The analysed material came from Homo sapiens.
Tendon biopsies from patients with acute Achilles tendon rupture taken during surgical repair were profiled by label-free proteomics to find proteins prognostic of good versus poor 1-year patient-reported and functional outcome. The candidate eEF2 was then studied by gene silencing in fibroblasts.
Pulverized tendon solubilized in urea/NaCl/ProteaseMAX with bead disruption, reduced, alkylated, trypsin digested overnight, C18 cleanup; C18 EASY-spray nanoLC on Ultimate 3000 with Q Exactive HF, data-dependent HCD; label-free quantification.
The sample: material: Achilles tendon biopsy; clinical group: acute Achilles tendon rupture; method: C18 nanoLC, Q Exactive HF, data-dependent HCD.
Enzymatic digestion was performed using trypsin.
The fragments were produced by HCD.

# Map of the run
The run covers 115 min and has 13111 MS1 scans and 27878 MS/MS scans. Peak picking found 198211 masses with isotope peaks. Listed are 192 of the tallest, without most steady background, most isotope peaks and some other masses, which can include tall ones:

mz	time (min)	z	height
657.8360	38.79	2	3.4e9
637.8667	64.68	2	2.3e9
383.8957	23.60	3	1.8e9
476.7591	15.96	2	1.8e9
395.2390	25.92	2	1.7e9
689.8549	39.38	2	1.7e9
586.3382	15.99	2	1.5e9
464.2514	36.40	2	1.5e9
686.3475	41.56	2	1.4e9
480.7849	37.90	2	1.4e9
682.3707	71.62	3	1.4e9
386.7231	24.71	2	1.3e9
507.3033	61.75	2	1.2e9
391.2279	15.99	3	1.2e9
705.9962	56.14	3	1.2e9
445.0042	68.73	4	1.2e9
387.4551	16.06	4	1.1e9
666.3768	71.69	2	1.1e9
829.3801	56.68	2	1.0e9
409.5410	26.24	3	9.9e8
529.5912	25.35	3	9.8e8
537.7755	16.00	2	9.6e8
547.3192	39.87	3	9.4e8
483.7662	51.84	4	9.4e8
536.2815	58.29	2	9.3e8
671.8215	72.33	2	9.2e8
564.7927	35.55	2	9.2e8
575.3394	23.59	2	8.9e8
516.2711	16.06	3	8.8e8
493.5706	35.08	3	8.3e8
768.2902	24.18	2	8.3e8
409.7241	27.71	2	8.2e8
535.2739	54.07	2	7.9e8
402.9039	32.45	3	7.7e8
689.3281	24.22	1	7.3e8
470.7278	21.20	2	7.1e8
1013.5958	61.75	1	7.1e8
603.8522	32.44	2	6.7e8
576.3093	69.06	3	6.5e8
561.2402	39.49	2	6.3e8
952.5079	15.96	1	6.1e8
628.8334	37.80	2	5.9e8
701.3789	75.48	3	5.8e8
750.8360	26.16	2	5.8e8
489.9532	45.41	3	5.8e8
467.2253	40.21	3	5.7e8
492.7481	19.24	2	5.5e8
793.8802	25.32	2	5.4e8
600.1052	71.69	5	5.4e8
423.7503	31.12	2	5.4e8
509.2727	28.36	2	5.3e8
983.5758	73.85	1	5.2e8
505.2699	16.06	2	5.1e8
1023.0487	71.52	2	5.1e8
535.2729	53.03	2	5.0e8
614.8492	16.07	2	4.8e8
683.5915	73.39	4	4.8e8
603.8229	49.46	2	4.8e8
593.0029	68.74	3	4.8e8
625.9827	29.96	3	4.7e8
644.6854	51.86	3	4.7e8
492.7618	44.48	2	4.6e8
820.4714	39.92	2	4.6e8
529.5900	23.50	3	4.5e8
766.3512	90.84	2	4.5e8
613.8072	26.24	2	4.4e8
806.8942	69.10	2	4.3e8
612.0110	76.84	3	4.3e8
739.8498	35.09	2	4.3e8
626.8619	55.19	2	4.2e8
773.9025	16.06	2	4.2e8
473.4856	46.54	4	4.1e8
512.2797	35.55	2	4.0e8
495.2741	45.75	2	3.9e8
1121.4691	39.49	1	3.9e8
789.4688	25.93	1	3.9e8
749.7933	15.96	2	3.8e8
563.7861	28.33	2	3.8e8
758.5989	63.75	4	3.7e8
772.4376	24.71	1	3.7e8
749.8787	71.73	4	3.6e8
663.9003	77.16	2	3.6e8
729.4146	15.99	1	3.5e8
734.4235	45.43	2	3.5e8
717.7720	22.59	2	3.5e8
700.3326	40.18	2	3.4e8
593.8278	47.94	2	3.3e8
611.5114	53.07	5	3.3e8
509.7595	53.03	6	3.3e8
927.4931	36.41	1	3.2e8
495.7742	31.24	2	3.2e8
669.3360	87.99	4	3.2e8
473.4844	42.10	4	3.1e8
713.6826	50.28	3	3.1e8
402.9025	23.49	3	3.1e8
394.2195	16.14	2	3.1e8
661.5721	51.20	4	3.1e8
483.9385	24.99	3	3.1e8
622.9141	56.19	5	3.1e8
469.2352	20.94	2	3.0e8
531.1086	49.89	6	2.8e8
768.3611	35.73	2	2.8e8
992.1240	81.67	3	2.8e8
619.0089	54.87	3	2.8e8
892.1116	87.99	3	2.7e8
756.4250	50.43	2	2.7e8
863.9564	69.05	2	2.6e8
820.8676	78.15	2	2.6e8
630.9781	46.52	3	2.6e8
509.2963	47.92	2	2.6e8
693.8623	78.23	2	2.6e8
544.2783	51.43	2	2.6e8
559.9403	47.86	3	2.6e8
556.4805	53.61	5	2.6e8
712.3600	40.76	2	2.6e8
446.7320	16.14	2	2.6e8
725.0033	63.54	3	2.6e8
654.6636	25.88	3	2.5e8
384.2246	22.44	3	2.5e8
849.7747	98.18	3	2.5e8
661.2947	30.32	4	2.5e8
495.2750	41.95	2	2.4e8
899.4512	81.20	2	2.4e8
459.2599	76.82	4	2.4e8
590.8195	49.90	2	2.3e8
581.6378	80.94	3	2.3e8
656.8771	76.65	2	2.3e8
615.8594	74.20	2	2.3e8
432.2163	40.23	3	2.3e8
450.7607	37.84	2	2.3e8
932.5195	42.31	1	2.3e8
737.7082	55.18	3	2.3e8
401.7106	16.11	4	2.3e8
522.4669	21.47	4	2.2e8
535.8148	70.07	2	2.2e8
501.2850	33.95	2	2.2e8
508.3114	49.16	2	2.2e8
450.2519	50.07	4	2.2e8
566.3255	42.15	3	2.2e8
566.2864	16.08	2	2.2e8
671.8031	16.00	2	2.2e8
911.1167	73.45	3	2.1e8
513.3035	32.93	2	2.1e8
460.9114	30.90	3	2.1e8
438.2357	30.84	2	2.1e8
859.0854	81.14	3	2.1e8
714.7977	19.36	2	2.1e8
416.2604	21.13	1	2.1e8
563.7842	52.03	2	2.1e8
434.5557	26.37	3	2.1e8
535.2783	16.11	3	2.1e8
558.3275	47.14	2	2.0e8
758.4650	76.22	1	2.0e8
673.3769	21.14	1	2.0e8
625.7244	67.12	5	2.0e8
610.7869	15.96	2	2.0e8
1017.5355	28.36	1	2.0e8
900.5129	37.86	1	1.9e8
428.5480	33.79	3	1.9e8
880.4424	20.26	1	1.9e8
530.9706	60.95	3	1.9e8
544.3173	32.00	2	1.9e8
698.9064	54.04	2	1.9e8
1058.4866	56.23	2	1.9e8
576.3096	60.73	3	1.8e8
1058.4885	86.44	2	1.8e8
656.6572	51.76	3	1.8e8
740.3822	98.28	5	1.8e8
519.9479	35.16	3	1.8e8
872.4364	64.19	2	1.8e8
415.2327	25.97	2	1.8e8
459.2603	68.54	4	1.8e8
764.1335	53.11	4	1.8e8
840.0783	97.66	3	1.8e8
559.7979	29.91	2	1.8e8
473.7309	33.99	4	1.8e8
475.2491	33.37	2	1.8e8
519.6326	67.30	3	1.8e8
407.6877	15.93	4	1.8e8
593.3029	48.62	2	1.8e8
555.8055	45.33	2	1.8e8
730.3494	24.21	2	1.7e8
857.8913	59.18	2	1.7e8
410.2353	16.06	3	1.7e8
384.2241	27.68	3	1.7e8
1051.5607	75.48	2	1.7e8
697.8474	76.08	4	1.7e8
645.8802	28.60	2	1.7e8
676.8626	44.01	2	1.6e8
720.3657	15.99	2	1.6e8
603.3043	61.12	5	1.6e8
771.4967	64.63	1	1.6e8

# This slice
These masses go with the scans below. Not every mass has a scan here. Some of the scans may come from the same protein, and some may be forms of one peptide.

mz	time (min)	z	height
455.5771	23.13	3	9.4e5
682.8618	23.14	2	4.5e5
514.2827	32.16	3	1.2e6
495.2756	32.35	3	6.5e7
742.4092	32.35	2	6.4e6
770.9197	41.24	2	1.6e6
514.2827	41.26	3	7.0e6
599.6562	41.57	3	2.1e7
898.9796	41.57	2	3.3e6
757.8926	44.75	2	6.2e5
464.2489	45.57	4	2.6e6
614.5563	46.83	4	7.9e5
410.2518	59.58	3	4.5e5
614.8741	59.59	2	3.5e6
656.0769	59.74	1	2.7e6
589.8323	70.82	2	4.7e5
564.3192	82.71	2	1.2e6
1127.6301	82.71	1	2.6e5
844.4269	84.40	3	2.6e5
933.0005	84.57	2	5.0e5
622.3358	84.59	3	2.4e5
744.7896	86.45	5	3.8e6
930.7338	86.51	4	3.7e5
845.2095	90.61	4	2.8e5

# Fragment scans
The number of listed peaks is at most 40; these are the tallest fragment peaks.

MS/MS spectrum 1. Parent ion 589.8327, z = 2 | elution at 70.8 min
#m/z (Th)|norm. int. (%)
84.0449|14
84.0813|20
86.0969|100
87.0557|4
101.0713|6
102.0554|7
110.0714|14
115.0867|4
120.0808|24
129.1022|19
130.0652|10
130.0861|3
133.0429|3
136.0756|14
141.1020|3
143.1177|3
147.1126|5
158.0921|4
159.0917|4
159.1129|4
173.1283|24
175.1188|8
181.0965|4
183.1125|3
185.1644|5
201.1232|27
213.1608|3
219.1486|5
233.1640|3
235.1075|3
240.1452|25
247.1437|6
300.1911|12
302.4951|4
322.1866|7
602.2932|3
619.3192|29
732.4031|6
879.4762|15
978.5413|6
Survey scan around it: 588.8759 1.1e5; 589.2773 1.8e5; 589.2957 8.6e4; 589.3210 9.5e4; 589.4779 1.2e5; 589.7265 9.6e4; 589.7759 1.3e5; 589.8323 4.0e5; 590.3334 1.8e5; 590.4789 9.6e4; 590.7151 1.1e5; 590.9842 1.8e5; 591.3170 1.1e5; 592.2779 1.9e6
Assignment: SLVFIPAEFR
Posterior probability: 99%
Protein: Collagen alpha-3(VI) chain (COL6A3, P12111)
Peak assignments: 175.1188 -> y1, 322.1866 -> y2, 619.3192 -> y5, 732.4031 -> y6, 879.4762 -> y7, 978.5413 -> y8, 201.1232 -> b2, 300.1911 -> b3, 158.0921 -> y1-NH3, 602.2932 -> y5-NH3, 183.1125 -> b2-H2O, 173.1283 -> a2, 185.1644 -> int. LV-CO, 213.1608 -> int. LV, 219.1486 -> int. VF-CO, 247.1437 -> int. VF, 84.0449 -> E-H2O immonium, 86.0969 -> L/I immonium, 102.0554 -> E immonium, 120.0808 -> F immonium

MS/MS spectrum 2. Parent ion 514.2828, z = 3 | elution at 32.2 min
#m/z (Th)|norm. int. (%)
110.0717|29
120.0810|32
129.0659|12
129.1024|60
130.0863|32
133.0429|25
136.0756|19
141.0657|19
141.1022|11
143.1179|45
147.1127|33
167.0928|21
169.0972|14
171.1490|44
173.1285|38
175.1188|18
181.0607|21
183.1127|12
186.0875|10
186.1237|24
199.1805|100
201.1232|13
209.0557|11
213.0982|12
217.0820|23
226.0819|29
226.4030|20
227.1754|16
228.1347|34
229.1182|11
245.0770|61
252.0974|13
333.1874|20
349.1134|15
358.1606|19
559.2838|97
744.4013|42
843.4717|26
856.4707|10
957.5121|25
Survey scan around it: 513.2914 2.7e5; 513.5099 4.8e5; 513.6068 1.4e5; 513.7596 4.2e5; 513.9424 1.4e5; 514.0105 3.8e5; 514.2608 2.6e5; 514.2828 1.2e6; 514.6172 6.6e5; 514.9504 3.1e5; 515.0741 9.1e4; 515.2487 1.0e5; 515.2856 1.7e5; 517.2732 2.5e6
Assignment: IIDELNVK(+57.02)PEGTR
Posterior probability: 90%
Protein: Collagen alpha-3(VI) chain (COL6A3, P12111)
Peak assignments: 175.1188 -> y1, 333.1874 -> y3, 559.2838 -> y5, 744.4013 -> y6, 843.4717 -> y7, 957.5121 -> y8, 227.1754 -> b2, 199.1805 -> a2, 358.1606 -> int. IDE

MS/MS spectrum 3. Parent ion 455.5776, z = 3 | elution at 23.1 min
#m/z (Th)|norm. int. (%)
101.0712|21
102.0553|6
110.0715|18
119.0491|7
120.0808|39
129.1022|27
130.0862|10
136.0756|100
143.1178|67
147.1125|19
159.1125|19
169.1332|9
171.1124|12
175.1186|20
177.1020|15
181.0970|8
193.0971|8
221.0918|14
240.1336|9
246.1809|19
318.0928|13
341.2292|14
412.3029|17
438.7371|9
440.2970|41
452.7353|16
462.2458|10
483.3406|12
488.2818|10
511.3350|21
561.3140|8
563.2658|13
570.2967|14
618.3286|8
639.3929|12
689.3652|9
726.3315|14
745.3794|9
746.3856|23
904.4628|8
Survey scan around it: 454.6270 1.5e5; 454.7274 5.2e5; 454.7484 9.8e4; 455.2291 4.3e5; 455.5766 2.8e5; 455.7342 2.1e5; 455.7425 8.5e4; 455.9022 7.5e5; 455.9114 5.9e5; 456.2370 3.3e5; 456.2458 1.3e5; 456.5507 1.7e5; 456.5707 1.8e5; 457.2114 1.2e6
Assignment: RIAVAQYSDDVK
Posterior probability: 99%
Protein: Collagen alpha-3(VI) chain (COL6A3, P12111)
Peak assignments: 147.1125 -> y1, 246.1809 -> y2, 563.2658 -> y5, 726.3315 -> y6, 341.2292 -> b3, 440.2970 -> b4, 511.3350 -> b5, 639.3929 -> b6, 129.1022 -> y1-H2O, 130.0862 -> y1-NH3, 412.3029 -> a4, 483.3406 -> a5, 318.0928 -> int. SDD, 101.0712 -> Q immonium, 136.0756 -> Y immonium

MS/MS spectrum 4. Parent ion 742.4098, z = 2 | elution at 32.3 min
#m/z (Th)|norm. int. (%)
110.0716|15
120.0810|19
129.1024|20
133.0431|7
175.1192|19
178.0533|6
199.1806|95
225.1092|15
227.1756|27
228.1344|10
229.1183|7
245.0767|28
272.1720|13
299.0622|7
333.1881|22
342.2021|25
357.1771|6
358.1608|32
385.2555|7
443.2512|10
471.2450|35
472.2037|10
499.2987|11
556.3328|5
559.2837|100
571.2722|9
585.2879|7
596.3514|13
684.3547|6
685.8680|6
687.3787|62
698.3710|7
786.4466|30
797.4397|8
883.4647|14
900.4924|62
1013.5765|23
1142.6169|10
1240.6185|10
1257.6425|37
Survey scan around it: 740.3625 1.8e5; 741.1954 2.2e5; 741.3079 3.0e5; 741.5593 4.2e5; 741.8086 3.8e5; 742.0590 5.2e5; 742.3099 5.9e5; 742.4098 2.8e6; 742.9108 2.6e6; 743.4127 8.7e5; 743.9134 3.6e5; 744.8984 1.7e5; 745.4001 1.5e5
Against scan 2, this peptide measures about 57.02 Da lighter. The peaks in common include that scan's b2, y1, y3 and y5. Shifted by that mass: that scan's y6 to 687.3787, y7 to 786.4466, y8 to 900.4924.
Assignment: IIDELNVKPEGTR
Posterior probability: 99%
Protein: Collagen alpha-3(VI) chain (COL6A3, P12111)
Peak assignments: 175.1192 -> y1, 333.1881 -> y3, 559.2837 -> y5, 687.3787 -> y6, 786.4466 -> y7, 900.4924 -> y8, 1013.5765 -> y9, 1142.6169 -> y10, 1257.6425 -> y11, 685.8680 -> y12++, 227.1756 -> b2, 342.2021 -> b3, 471.2450 -> b4, 698.3710 -> b6, 797.4397 -> b7, 883.4647 -> y8-NH3, 1240.6185 -> y11-NH3, 199.1806 -> a2, 443.2512 -> a4, 228.1344 -> int. LN, 229.1183 -> int. ID, 245.0767 -> int. DE, 357.1771 -> int. ELN, 358.1608 -> int. IDE, 472.2037 -> int. DELN

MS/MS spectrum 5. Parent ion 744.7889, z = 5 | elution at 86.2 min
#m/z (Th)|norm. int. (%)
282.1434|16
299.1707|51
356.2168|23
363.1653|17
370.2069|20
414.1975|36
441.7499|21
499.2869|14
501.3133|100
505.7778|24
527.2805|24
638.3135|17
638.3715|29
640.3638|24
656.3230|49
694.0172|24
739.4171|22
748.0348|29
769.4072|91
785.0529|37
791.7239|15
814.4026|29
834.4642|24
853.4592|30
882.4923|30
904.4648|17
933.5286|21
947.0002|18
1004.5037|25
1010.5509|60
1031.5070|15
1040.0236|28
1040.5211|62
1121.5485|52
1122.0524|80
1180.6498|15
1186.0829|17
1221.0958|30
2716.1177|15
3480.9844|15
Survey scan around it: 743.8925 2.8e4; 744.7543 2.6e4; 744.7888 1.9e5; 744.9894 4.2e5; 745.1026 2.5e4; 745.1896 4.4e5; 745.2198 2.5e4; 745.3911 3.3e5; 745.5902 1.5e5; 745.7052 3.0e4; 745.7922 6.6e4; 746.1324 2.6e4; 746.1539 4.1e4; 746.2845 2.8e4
Assignment: LEIGQDLIQVAVAQYADTVRPEFYFNTHPTKR
Posterior probability: 90%
Protein: Collagen alpha-3(VI) chain (COL6A3, P12111)
Peak assignments: 501.3133 -> y4, 638.3715 -> y5, 739.4171 -> y6, 370.2069 -> y6++, 853.4592 -> y7, 947.0002 -> y15++, 1004.5037 -> y16++, 1040.0236 -> y17++, 1121.5485 -> y18++, 748.0348 -> y18+++, 1221.0958 -> y20++, 814.4026 -> y20+++, 356.2168 -> b3, 656.3230 -> b6, 769.4072 -> b7, 882.4923 -> b8, 1010.5509 -> b9, 1180.6498 -> b11, 1031.5070 -> y17-NH3++, 638.3135 -> b6-H2O, 299.1707 -> int. IGQ, 363.1653 -> int. AQY, 414.1975 -> int. IGQD, 1040.5211 -> y17++ isotope, 1122.0524 -> y18++ isotope

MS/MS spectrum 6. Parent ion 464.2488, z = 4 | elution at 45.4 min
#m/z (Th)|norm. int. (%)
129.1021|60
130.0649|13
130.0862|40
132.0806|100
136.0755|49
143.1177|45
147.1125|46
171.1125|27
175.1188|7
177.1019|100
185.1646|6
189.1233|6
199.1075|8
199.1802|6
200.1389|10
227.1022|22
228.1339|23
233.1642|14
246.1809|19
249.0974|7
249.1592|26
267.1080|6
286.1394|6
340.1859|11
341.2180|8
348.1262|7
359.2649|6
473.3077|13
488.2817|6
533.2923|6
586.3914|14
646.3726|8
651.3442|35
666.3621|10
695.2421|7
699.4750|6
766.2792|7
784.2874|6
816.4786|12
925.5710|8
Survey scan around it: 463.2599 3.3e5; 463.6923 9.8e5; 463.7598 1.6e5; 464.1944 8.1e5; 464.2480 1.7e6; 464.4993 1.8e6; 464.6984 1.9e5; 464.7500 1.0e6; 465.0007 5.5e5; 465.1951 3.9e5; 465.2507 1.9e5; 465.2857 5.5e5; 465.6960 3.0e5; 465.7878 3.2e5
Assignment: (+57.02)-FDEHQSKPEILNLVK
Posterior probability: 60%
Not ruled out: FDEH(+57.02)QSKPEILNLVK, 10%; another sequence or form, 30%
These differ only in where the modification sits.
Protein: Collagen alpha-3(VI) chain (COL6A3, P12111), if the peptide is right
Peak assignments, assuming the first: 147.1125 -> y1, 246.1809 -> y2, 359.2649 -> y3, 473.3077 -> y4, 586.3914 -> y5, 699.4750 -> y6, 925.5710 -> y8, 129.1021 -> y1-H2O, 130.0862 -> y1-NH3, 784.2874 -> b6-NH3, 177.1019 -> a1, 340.1859 -> int. PEI, 341.2180 -> int. ILN

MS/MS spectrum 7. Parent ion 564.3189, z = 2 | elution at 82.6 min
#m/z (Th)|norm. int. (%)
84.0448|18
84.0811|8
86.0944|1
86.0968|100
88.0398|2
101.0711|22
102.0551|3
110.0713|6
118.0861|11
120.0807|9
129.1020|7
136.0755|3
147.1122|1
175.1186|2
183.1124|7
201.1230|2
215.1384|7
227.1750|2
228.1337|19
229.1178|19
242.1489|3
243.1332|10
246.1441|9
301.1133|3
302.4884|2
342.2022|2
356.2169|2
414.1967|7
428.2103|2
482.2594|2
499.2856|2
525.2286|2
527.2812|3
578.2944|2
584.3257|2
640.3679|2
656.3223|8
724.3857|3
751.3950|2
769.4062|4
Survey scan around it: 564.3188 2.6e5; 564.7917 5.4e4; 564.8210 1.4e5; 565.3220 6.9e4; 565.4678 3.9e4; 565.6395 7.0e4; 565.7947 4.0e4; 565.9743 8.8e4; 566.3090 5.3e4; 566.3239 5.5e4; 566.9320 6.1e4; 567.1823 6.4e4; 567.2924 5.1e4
Compared with scan 5, the neutral mass is about 2592.28 Da lighter. Recurring here: that scan's b3, b6 and b7.
Assignment: LEIGQDLIQV
Posterior probability: 99%
Protein: Collagen alpha-3(VI) chain (COL6A3, P12111)
Peak assignments: 118.0861 -> y1, 246.1441 -> y2, 243.1332 -> b2, 356.2169 -> b3, 656.3223 -> b6, 769.4062 -> b7, 228.1337 -> y2-H2O, 229.1178 -> y2-NH3, 342.2022 -> y3-NH3, 751.3950 -> b7-H2O, 215.1384 -> a2, 227.1750 -> int. LI, 242.1489 -> int. IQ, 301.1133 -> int. GQD, 414.1967 -> int. IGQD, 428.2103 -> int. EIGQ, 84.0448 -> E-H2O immonium, 86.0968 -> L/I immonium, 88.0398 -> D immonium, 101.0711 -> Q immonium, 102.0551 -> E immonium

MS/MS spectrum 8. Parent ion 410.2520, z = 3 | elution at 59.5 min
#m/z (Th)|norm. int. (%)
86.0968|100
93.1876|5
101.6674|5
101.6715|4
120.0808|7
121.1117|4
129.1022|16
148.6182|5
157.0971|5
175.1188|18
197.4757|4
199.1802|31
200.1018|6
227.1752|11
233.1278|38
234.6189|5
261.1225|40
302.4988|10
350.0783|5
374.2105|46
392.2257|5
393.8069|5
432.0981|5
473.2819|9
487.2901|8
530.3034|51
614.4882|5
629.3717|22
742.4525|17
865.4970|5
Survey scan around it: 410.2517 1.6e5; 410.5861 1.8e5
Assignment: LLPYIVGVAQR
Posterior probability: 99%
Protein: Collagen alpha-3(VI) chain (COL6A3, P12111)
Peak assignments: 175.1188 -> y1, 374.2105 -> y3, 473.2819 -> y4, 530.3034 -> y5, 629.3717 -> y6, 742.4525 -> y7, 227.1752 -> b2, 487.2901 -> b4, 199.1802 -> a2, 129.1022 -> int. VG-CO, 157.0971 -> int. VG, 200.1018 -> int. AQ, 233.1278 -> int. PY-CO, 261.1225 -> int. PY, 86.0968 -> L/I immonium

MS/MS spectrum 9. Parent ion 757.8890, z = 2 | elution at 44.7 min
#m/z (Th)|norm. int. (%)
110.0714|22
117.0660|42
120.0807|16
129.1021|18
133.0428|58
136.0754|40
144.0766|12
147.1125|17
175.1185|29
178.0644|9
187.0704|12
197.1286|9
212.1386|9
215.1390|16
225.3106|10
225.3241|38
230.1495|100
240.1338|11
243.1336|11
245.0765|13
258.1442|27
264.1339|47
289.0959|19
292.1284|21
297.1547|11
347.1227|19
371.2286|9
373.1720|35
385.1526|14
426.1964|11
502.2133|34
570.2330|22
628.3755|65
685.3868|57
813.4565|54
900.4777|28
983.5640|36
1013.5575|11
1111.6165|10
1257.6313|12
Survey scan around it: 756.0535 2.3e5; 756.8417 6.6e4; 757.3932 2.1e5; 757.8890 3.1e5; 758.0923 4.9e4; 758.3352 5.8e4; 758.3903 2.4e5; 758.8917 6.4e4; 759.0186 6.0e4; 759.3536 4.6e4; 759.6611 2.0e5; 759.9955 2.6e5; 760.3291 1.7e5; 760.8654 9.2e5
Assignment: (+57.02)-SLDEISQPAQELK
Posterior probability: 70%
Not ruled out: another sequence or form, 30%
Protein: Collagen alpha-3(VI) chain (COL6A3, P12111), if the peptide is right
Peak assignments: 147.1125 -> y1, 685.3868 -> y6, 900.4777 -> y8, 1013.5575 -> y9, 1257.6313 -> y11, 258.1442 -> b2, 373.1720 -> b3, 502.2133 -> b4, 129.1021 -> y1-H2O, 371.2286 -> y3-H2O, 240.1338 -> b2-H2O, 117.0660 -> a1, 230.1495 -> a2, 215.1390 -> int. EI-CO, 243.1336 -> int. EI, 245.0765 -> int. DE, 297.1547 -> int. QPA, 426.1964 -> int. PAQE

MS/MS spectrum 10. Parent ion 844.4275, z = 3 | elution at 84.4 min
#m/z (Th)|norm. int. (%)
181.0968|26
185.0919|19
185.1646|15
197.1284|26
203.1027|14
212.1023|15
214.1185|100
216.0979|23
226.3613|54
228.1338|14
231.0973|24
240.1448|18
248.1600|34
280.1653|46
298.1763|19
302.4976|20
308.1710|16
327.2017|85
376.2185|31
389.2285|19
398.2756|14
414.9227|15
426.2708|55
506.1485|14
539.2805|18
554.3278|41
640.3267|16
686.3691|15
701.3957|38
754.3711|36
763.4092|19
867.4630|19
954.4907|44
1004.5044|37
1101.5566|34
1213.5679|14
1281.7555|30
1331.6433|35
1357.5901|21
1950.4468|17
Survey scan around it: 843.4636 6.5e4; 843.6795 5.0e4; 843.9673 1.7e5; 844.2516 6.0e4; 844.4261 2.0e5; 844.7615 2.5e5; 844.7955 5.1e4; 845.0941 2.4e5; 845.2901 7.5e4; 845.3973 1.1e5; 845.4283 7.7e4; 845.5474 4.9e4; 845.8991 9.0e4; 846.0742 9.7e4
Assignment: (+57.02)-VGLVQFSDTPVTEFSLNTYQTK
Posterior probability: 75%
Not ruled out: another sequence or form, 25%
Protein: Collagen alpha-3(VI) chain (COL6A3, P12111), if the peptide is right
Peak assignments: 248.1600 -> y2, 376.2185 -> y3, 539.2805 -> y4, 640.3267 -> y5, 754.3711 -> y6, 867.4630 -> y7, 954.4907 -> y8, 1331.6433 -> y11, 214.1185 -> b2, 327.2017 -> b3, 426.2708 -> b4, 554.3278 -> b5, 701.3957 -> b6, 1004.5044 -> b9, 1101.5566 -> b10, 1213.5679 -> y10-NH3, 398.2756 -> a4, 197.1284 -> int. PV, 203.1027 -> int. TE-CO, 216.0979 -> int. NT, 228.1338 -> int. VQ, 231.0973 -> int. TE, 280.1653 -> int. TPV-H2O, 298.1763 -> int. TPV

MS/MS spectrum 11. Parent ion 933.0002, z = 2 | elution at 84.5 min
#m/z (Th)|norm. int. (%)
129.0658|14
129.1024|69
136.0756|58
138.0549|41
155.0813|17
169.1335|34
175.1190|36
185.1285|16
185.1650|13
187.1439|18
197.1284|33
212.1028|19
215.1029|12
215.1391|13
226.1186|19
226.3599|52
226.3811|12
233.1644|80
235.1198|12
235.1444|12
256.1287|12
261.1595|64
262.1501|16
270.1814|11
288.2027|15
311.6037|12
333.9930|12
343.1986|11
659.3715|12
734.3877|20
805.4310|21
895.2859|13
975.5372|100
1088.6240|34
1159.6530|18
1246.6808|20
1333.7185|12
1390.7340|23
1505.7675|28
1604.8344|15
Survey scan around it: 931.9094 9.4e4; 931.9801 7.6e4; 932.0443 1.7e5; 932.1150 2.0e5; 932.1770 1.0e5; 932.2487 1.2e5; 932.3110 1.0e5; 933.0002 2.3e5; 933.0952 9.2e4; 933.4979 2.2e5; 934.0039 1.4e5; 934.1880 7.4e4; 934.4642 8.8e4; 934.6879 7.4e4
Assignment: FLVDGSSALGLANFNAIR
Posterior probability: 99%
Protein: Collagen alpha-3(VI) chain (COL6A3, P12111)
Peak assignments: 175.1190 -> y1, 288.2027 -> y2, 734.3877 -> y6, 805.4310 -> y7, 975.5372 -> y9, 1088.6240 -> y10, 1159.6530 -> y11, 1246.6808 -> y12, 1333.7185 -> y13, 1390.7340 -> y14, 1505.7675 -> y15, 1604.8344 -> y16, 261.1595 -> b2, 233.1644 -> a2, 185.1285 -> int. AL, 215.1029 -> int. VD

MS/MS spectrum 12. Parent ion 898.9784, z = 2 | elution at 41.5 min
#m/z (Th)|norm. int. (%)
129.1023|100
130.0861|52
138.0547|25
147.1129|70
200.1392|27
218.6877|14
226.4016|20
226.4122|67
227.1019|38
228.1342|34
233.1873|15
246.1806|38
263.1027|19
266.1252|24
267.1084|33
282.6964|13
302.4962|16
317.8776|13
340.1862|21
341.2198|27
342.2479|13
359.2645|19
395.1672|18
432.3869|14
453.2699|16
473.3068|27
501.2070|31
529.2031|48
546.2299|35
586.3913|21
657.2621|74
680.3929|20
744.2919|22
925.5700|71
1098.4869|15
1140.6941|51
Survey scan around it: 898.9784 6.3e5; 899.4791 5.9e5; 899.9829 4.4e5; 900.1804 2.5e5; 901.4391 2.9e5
Assignment: FDEHQSKPEILNLVK
Posterior probability: 99%
Protein: Collagen alpha-3(VI) chain (COL6A3, P12111)
Peak assignments: 147.1129 -> y1, 246.1806 -> y2, 359.2645 -> y3, 473.3068 -> y4, 586.3913 -> y5, 925.5700 -> y8, 1140.6941 -> y10, 263.1027 -> b2, 529.2031 -> b4, 657.2621 -> b5, 744.2919 -> b6, 1098.4869 -> b9, 129.1023 -> y1-H2O, 130.0861 -> y1-NH3, 501.2070 -> a4, 200.1392 -> int. LN-CO, 227.1019 -> int. PE, 228.1342 -> int. LN, 266.1252 -> int. HQ, 267.1084 -> int. EH, 340.1862 -> int. PEI, 341.2198 -> int. ILN, 395.1672 -> int. EHQ, 453.2699 -> int. PEIL, 680.3929 -> int. PEILNL

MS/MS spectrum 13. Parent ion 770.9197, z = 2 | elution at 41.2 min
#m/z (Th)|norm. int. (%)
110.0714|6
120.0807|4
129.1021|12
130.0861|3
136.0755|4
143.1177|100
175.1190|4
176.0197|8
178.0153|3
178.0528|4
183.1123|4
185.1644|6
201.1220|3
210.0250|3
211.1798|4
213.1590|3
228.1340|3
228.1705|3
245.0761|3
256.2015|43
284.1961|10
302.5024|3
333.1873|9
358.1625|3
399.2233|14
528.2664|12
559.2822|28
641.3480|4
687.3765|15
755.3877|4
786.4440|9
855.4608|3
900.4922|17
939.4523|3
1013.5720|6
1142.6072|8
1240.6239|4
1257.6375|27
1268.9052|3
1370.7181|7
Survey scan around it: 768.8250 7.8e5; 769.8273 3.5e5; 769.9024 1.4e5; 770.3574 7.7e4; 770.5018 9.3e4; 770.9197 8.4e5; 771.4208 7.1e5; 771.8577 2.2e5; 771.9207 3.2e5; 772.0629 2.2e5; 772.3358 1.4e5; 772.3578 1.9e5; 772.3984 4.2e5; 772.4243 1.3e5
The same neutral mass as scan 2, in a different charge state, but 9 min later. A modification may sit on another residue here, which would move the fragments between the two sites. Recurring here: scan 2's y1, y3 and y5.
Assignment: (+57.02)-IIDELNVKPEGTR
Posterior probability: 90%
Protein: Collagen alpha-3(VI) chain (COL6A3, P12111)
Peak assignments: 175.1190 -> y1, 333.1873 -> y3, 559.2822 -> y5, 687.3765 -> y6, 786.4440 -> y7, 900.4922 -> y8, 1013.5720 -> y9, 1142.6072 -> y10, 1257.6375 -> y11, 1370.7181 -> y12, 284.1961 -> b2, 399.2233 -> b3, 528.2664 -> b4, 641.3480 -> b5, 755.3877 -> b6, 1240.6239 -> y11-NH3, 143.1177 -> a1, 256.2015 -> a2, 228.1340 -> int. LN, 228.1705 -> int. VK, 245.0761 -> int. DE, 358.1625 -> int. IDE

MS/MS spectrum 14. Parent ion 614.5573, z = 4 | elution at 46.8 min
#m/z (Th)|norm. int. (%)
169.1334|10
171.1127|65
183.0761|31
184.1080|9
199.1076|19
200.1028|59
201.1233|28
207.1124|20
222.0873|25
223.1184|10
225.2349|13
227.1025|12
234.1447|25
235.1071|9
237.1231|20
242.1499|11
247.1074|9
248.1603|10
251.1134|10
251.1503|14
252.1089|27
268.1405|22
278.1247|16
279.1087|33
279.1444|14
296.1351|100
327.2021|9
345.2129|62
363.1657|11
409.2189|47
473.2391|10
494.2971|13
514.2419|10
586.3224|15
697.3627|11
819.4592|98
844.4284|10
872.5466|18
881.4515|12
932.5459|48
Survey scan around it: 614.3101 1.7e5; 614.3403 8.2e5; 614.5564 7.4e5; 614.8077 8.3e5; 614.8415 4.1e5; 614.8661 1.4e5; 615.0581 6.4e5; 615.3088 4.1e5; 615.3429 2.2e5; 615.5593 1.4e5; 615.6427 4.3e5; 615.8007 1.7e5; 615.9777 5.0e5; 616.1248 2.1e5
Assignment: AVAQYADTVRPEFYFNTHPTK
Posterior probability: 90%
Protein: Collagen alpha-3(VI) chain (COL6A3, P12111)
Peak assignments: 248.1603 -> y2, 345.2129 -> y3, 697.3627 -> y6, 844.4284 -> y7, 171.1127 -> b2, 242.1499 -> b3, 327.2021 -> y3-H2O

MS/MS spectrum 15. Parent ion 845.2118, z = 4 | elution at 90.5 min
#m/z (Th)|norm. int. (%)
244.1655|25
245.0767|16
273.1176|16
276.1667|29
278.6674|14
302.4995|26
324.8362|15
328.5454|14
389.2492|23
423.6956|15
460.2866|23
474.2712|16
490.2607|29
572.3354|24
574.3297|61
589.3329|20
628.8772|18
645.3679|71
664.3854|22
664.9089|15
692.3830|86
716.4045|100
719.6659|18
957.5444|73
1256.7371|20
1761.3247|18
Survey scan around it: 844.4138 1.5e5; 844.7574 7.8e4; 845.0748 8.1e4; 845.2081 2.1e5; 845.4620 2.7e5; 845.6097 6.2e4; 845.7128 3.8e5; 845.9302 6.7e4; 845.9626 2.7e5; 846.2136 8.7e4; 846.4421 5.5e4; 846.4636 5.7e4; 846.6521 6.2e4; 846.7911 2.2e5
Assignment: (+57.02)-IREHVPQLLLLLTAGQSEDSYLQAANALTR
Posterior probability: 25%
Not ruled out: IREH(+57.02)VPQLLLLLTAGQSEDSYLQAANALTR, 10%; another sequence or form, 65%
These differ only in where the modification sits.
Protein: Collagen alpha-3(VI) chain (COL6A3, P12111), if the peptide is right
Peak assignments, assuming the first: 276.1667 -> y2, 389.2492 -> y3, 460.2866 -> y4, 574.3297 -> y5, 645.3679 -> y6, 716.4045 -> y7, 957.5444 -> y9, 692.3830 -> b5, 572.3354 -> b9++, 1256.7371 -> b10, 628.8772 -> b10++, 664.3854 -> a5, 245.0767 -> int. ED, 273.1176 -> int. GQS

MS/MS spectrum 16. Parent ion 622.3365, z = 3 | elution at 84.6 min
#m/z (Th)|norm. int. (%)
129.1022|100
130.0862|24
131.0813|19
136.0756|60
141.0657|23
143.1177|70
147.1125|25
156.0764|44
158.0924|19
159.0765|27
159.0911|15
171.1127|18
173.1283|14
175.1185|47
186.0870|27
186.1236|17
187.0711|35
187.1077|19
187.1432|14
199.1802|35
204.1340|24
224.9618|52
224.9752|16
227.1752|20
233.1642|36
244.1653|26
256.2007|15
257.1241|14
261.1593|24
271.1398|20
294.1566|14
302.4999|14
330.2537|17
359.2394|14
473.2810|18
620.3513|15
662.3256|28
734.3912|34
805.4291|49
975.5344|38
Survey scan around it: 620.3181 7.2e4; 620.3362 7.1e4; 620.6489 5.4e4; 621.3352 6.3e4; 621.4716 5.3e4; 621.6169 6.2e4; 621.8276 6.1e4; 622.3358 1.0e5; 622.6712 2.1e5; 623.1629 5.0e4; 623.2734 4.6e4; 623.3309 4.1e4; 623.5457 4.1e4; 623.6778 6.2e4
The same neutral mass as scan 11, at another charge and at about the same time. The peaks in common include scan 11's b2, y1, y6, y7 and y9.
Assignment: FLVDGSSALGLANFNAIR
Posterior probability: 90%
Protein: Collagen alpha-3(VI) chain (COL6A3, P12111)
Peak assignments: 175.1185 -> y1, 359.2394 -> y3, 473.2810 -> y4, 620.3513 -> y5, 734.3912 -> y6, 805.4291 -> y7, 975.5344 -> y9, 261.1593 -> b2, 158.0924 -> y1-NH3, 233.1642 -> a2

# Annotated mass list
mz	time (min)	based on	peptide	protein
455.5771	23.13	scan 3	RIAVAQYSDDVK	COL6A3
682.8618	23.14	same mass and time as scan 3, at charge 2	RIAVAQYSDDVK	COL6A3
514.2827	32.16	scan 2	IIDELNVK(+57.02)PEGTR	COL6A3
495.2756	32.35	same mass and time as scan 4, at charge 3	IIDELNVKPEGTR	COL6A3
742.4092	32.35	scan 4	IIDELNVKPEGTR	COL6A3
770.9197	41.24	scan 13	(+57.02)-IIDELNVKPEGTR	COL6A3
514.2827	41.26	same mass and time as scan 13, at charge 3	(+57.02)-IIDELNVKPEGTR	COL6A3
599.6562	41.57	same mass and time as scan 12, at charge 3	FDEHQSKPEILNLVK	COL6A3
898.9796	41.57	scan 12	FDEHQSKPEILNLVK	COL6A3
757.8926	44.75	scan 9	(+57.02)-SLDEISQPAQELK (uncertain)	COL6A3, if the peptide is right
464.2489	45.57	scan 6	(+57.02)-FDEHQSKPEILNLVK (uncertain)	COL6A3, if the peptide is right
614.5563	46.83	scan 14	AVAQYADTVRPEFYFNTHPTK	COL6A3
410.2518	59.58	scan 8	LLPYIVGVAQR	COL6A3
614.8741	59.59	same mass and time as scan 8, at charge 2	LLPYIVGVAQR	COL6A3
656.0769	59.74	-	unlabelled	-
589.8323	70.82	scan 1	SLVFIPAEFR	COL6A3
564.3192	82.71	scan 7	LEIGQDLIQV	COL6A3
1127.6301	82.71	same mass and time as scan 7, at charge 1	LEIGQDLIQV	COL6A3
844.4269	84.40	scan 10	(+57.02)-VGLVQFSDTPVTEFSLNTYQTK (uncertain)	COL6A3, if the peptide is right
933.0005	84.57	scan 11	FLVDGSSALGLANFNAIR	COL6A3
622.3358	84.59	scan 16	FLVDGSSALGLANFNAIR	COL6A3
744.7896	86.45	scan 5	LEIGQDLIQVAVAQYADTVRPEFYFNTHPTKR	COL6A3
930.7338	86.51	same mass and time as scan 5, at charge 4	LEIGQDLIQVAVAQYADTVRPEFYFNTHPTKR	COL6A3
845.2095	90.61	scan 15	(+57.02)-IREHVPQLLLLLTAGQSEDSYLQAANALTR (only a guess)	COL6A3, if the peptide is right

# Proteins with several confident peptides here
- Scans 1, 2, 3, 4, 5, 7, 8, 11, 12, 13, 14 and 16: 9 peptides of Collagen alpha-3(VI) chain (COL6A3, P12111). These scans cover residues 415-425, 448-465, 475-506, 600-609, 862-885 and 890-904 of its 3177 residues. Scans 6, 9, 10 and 15 may belong here too.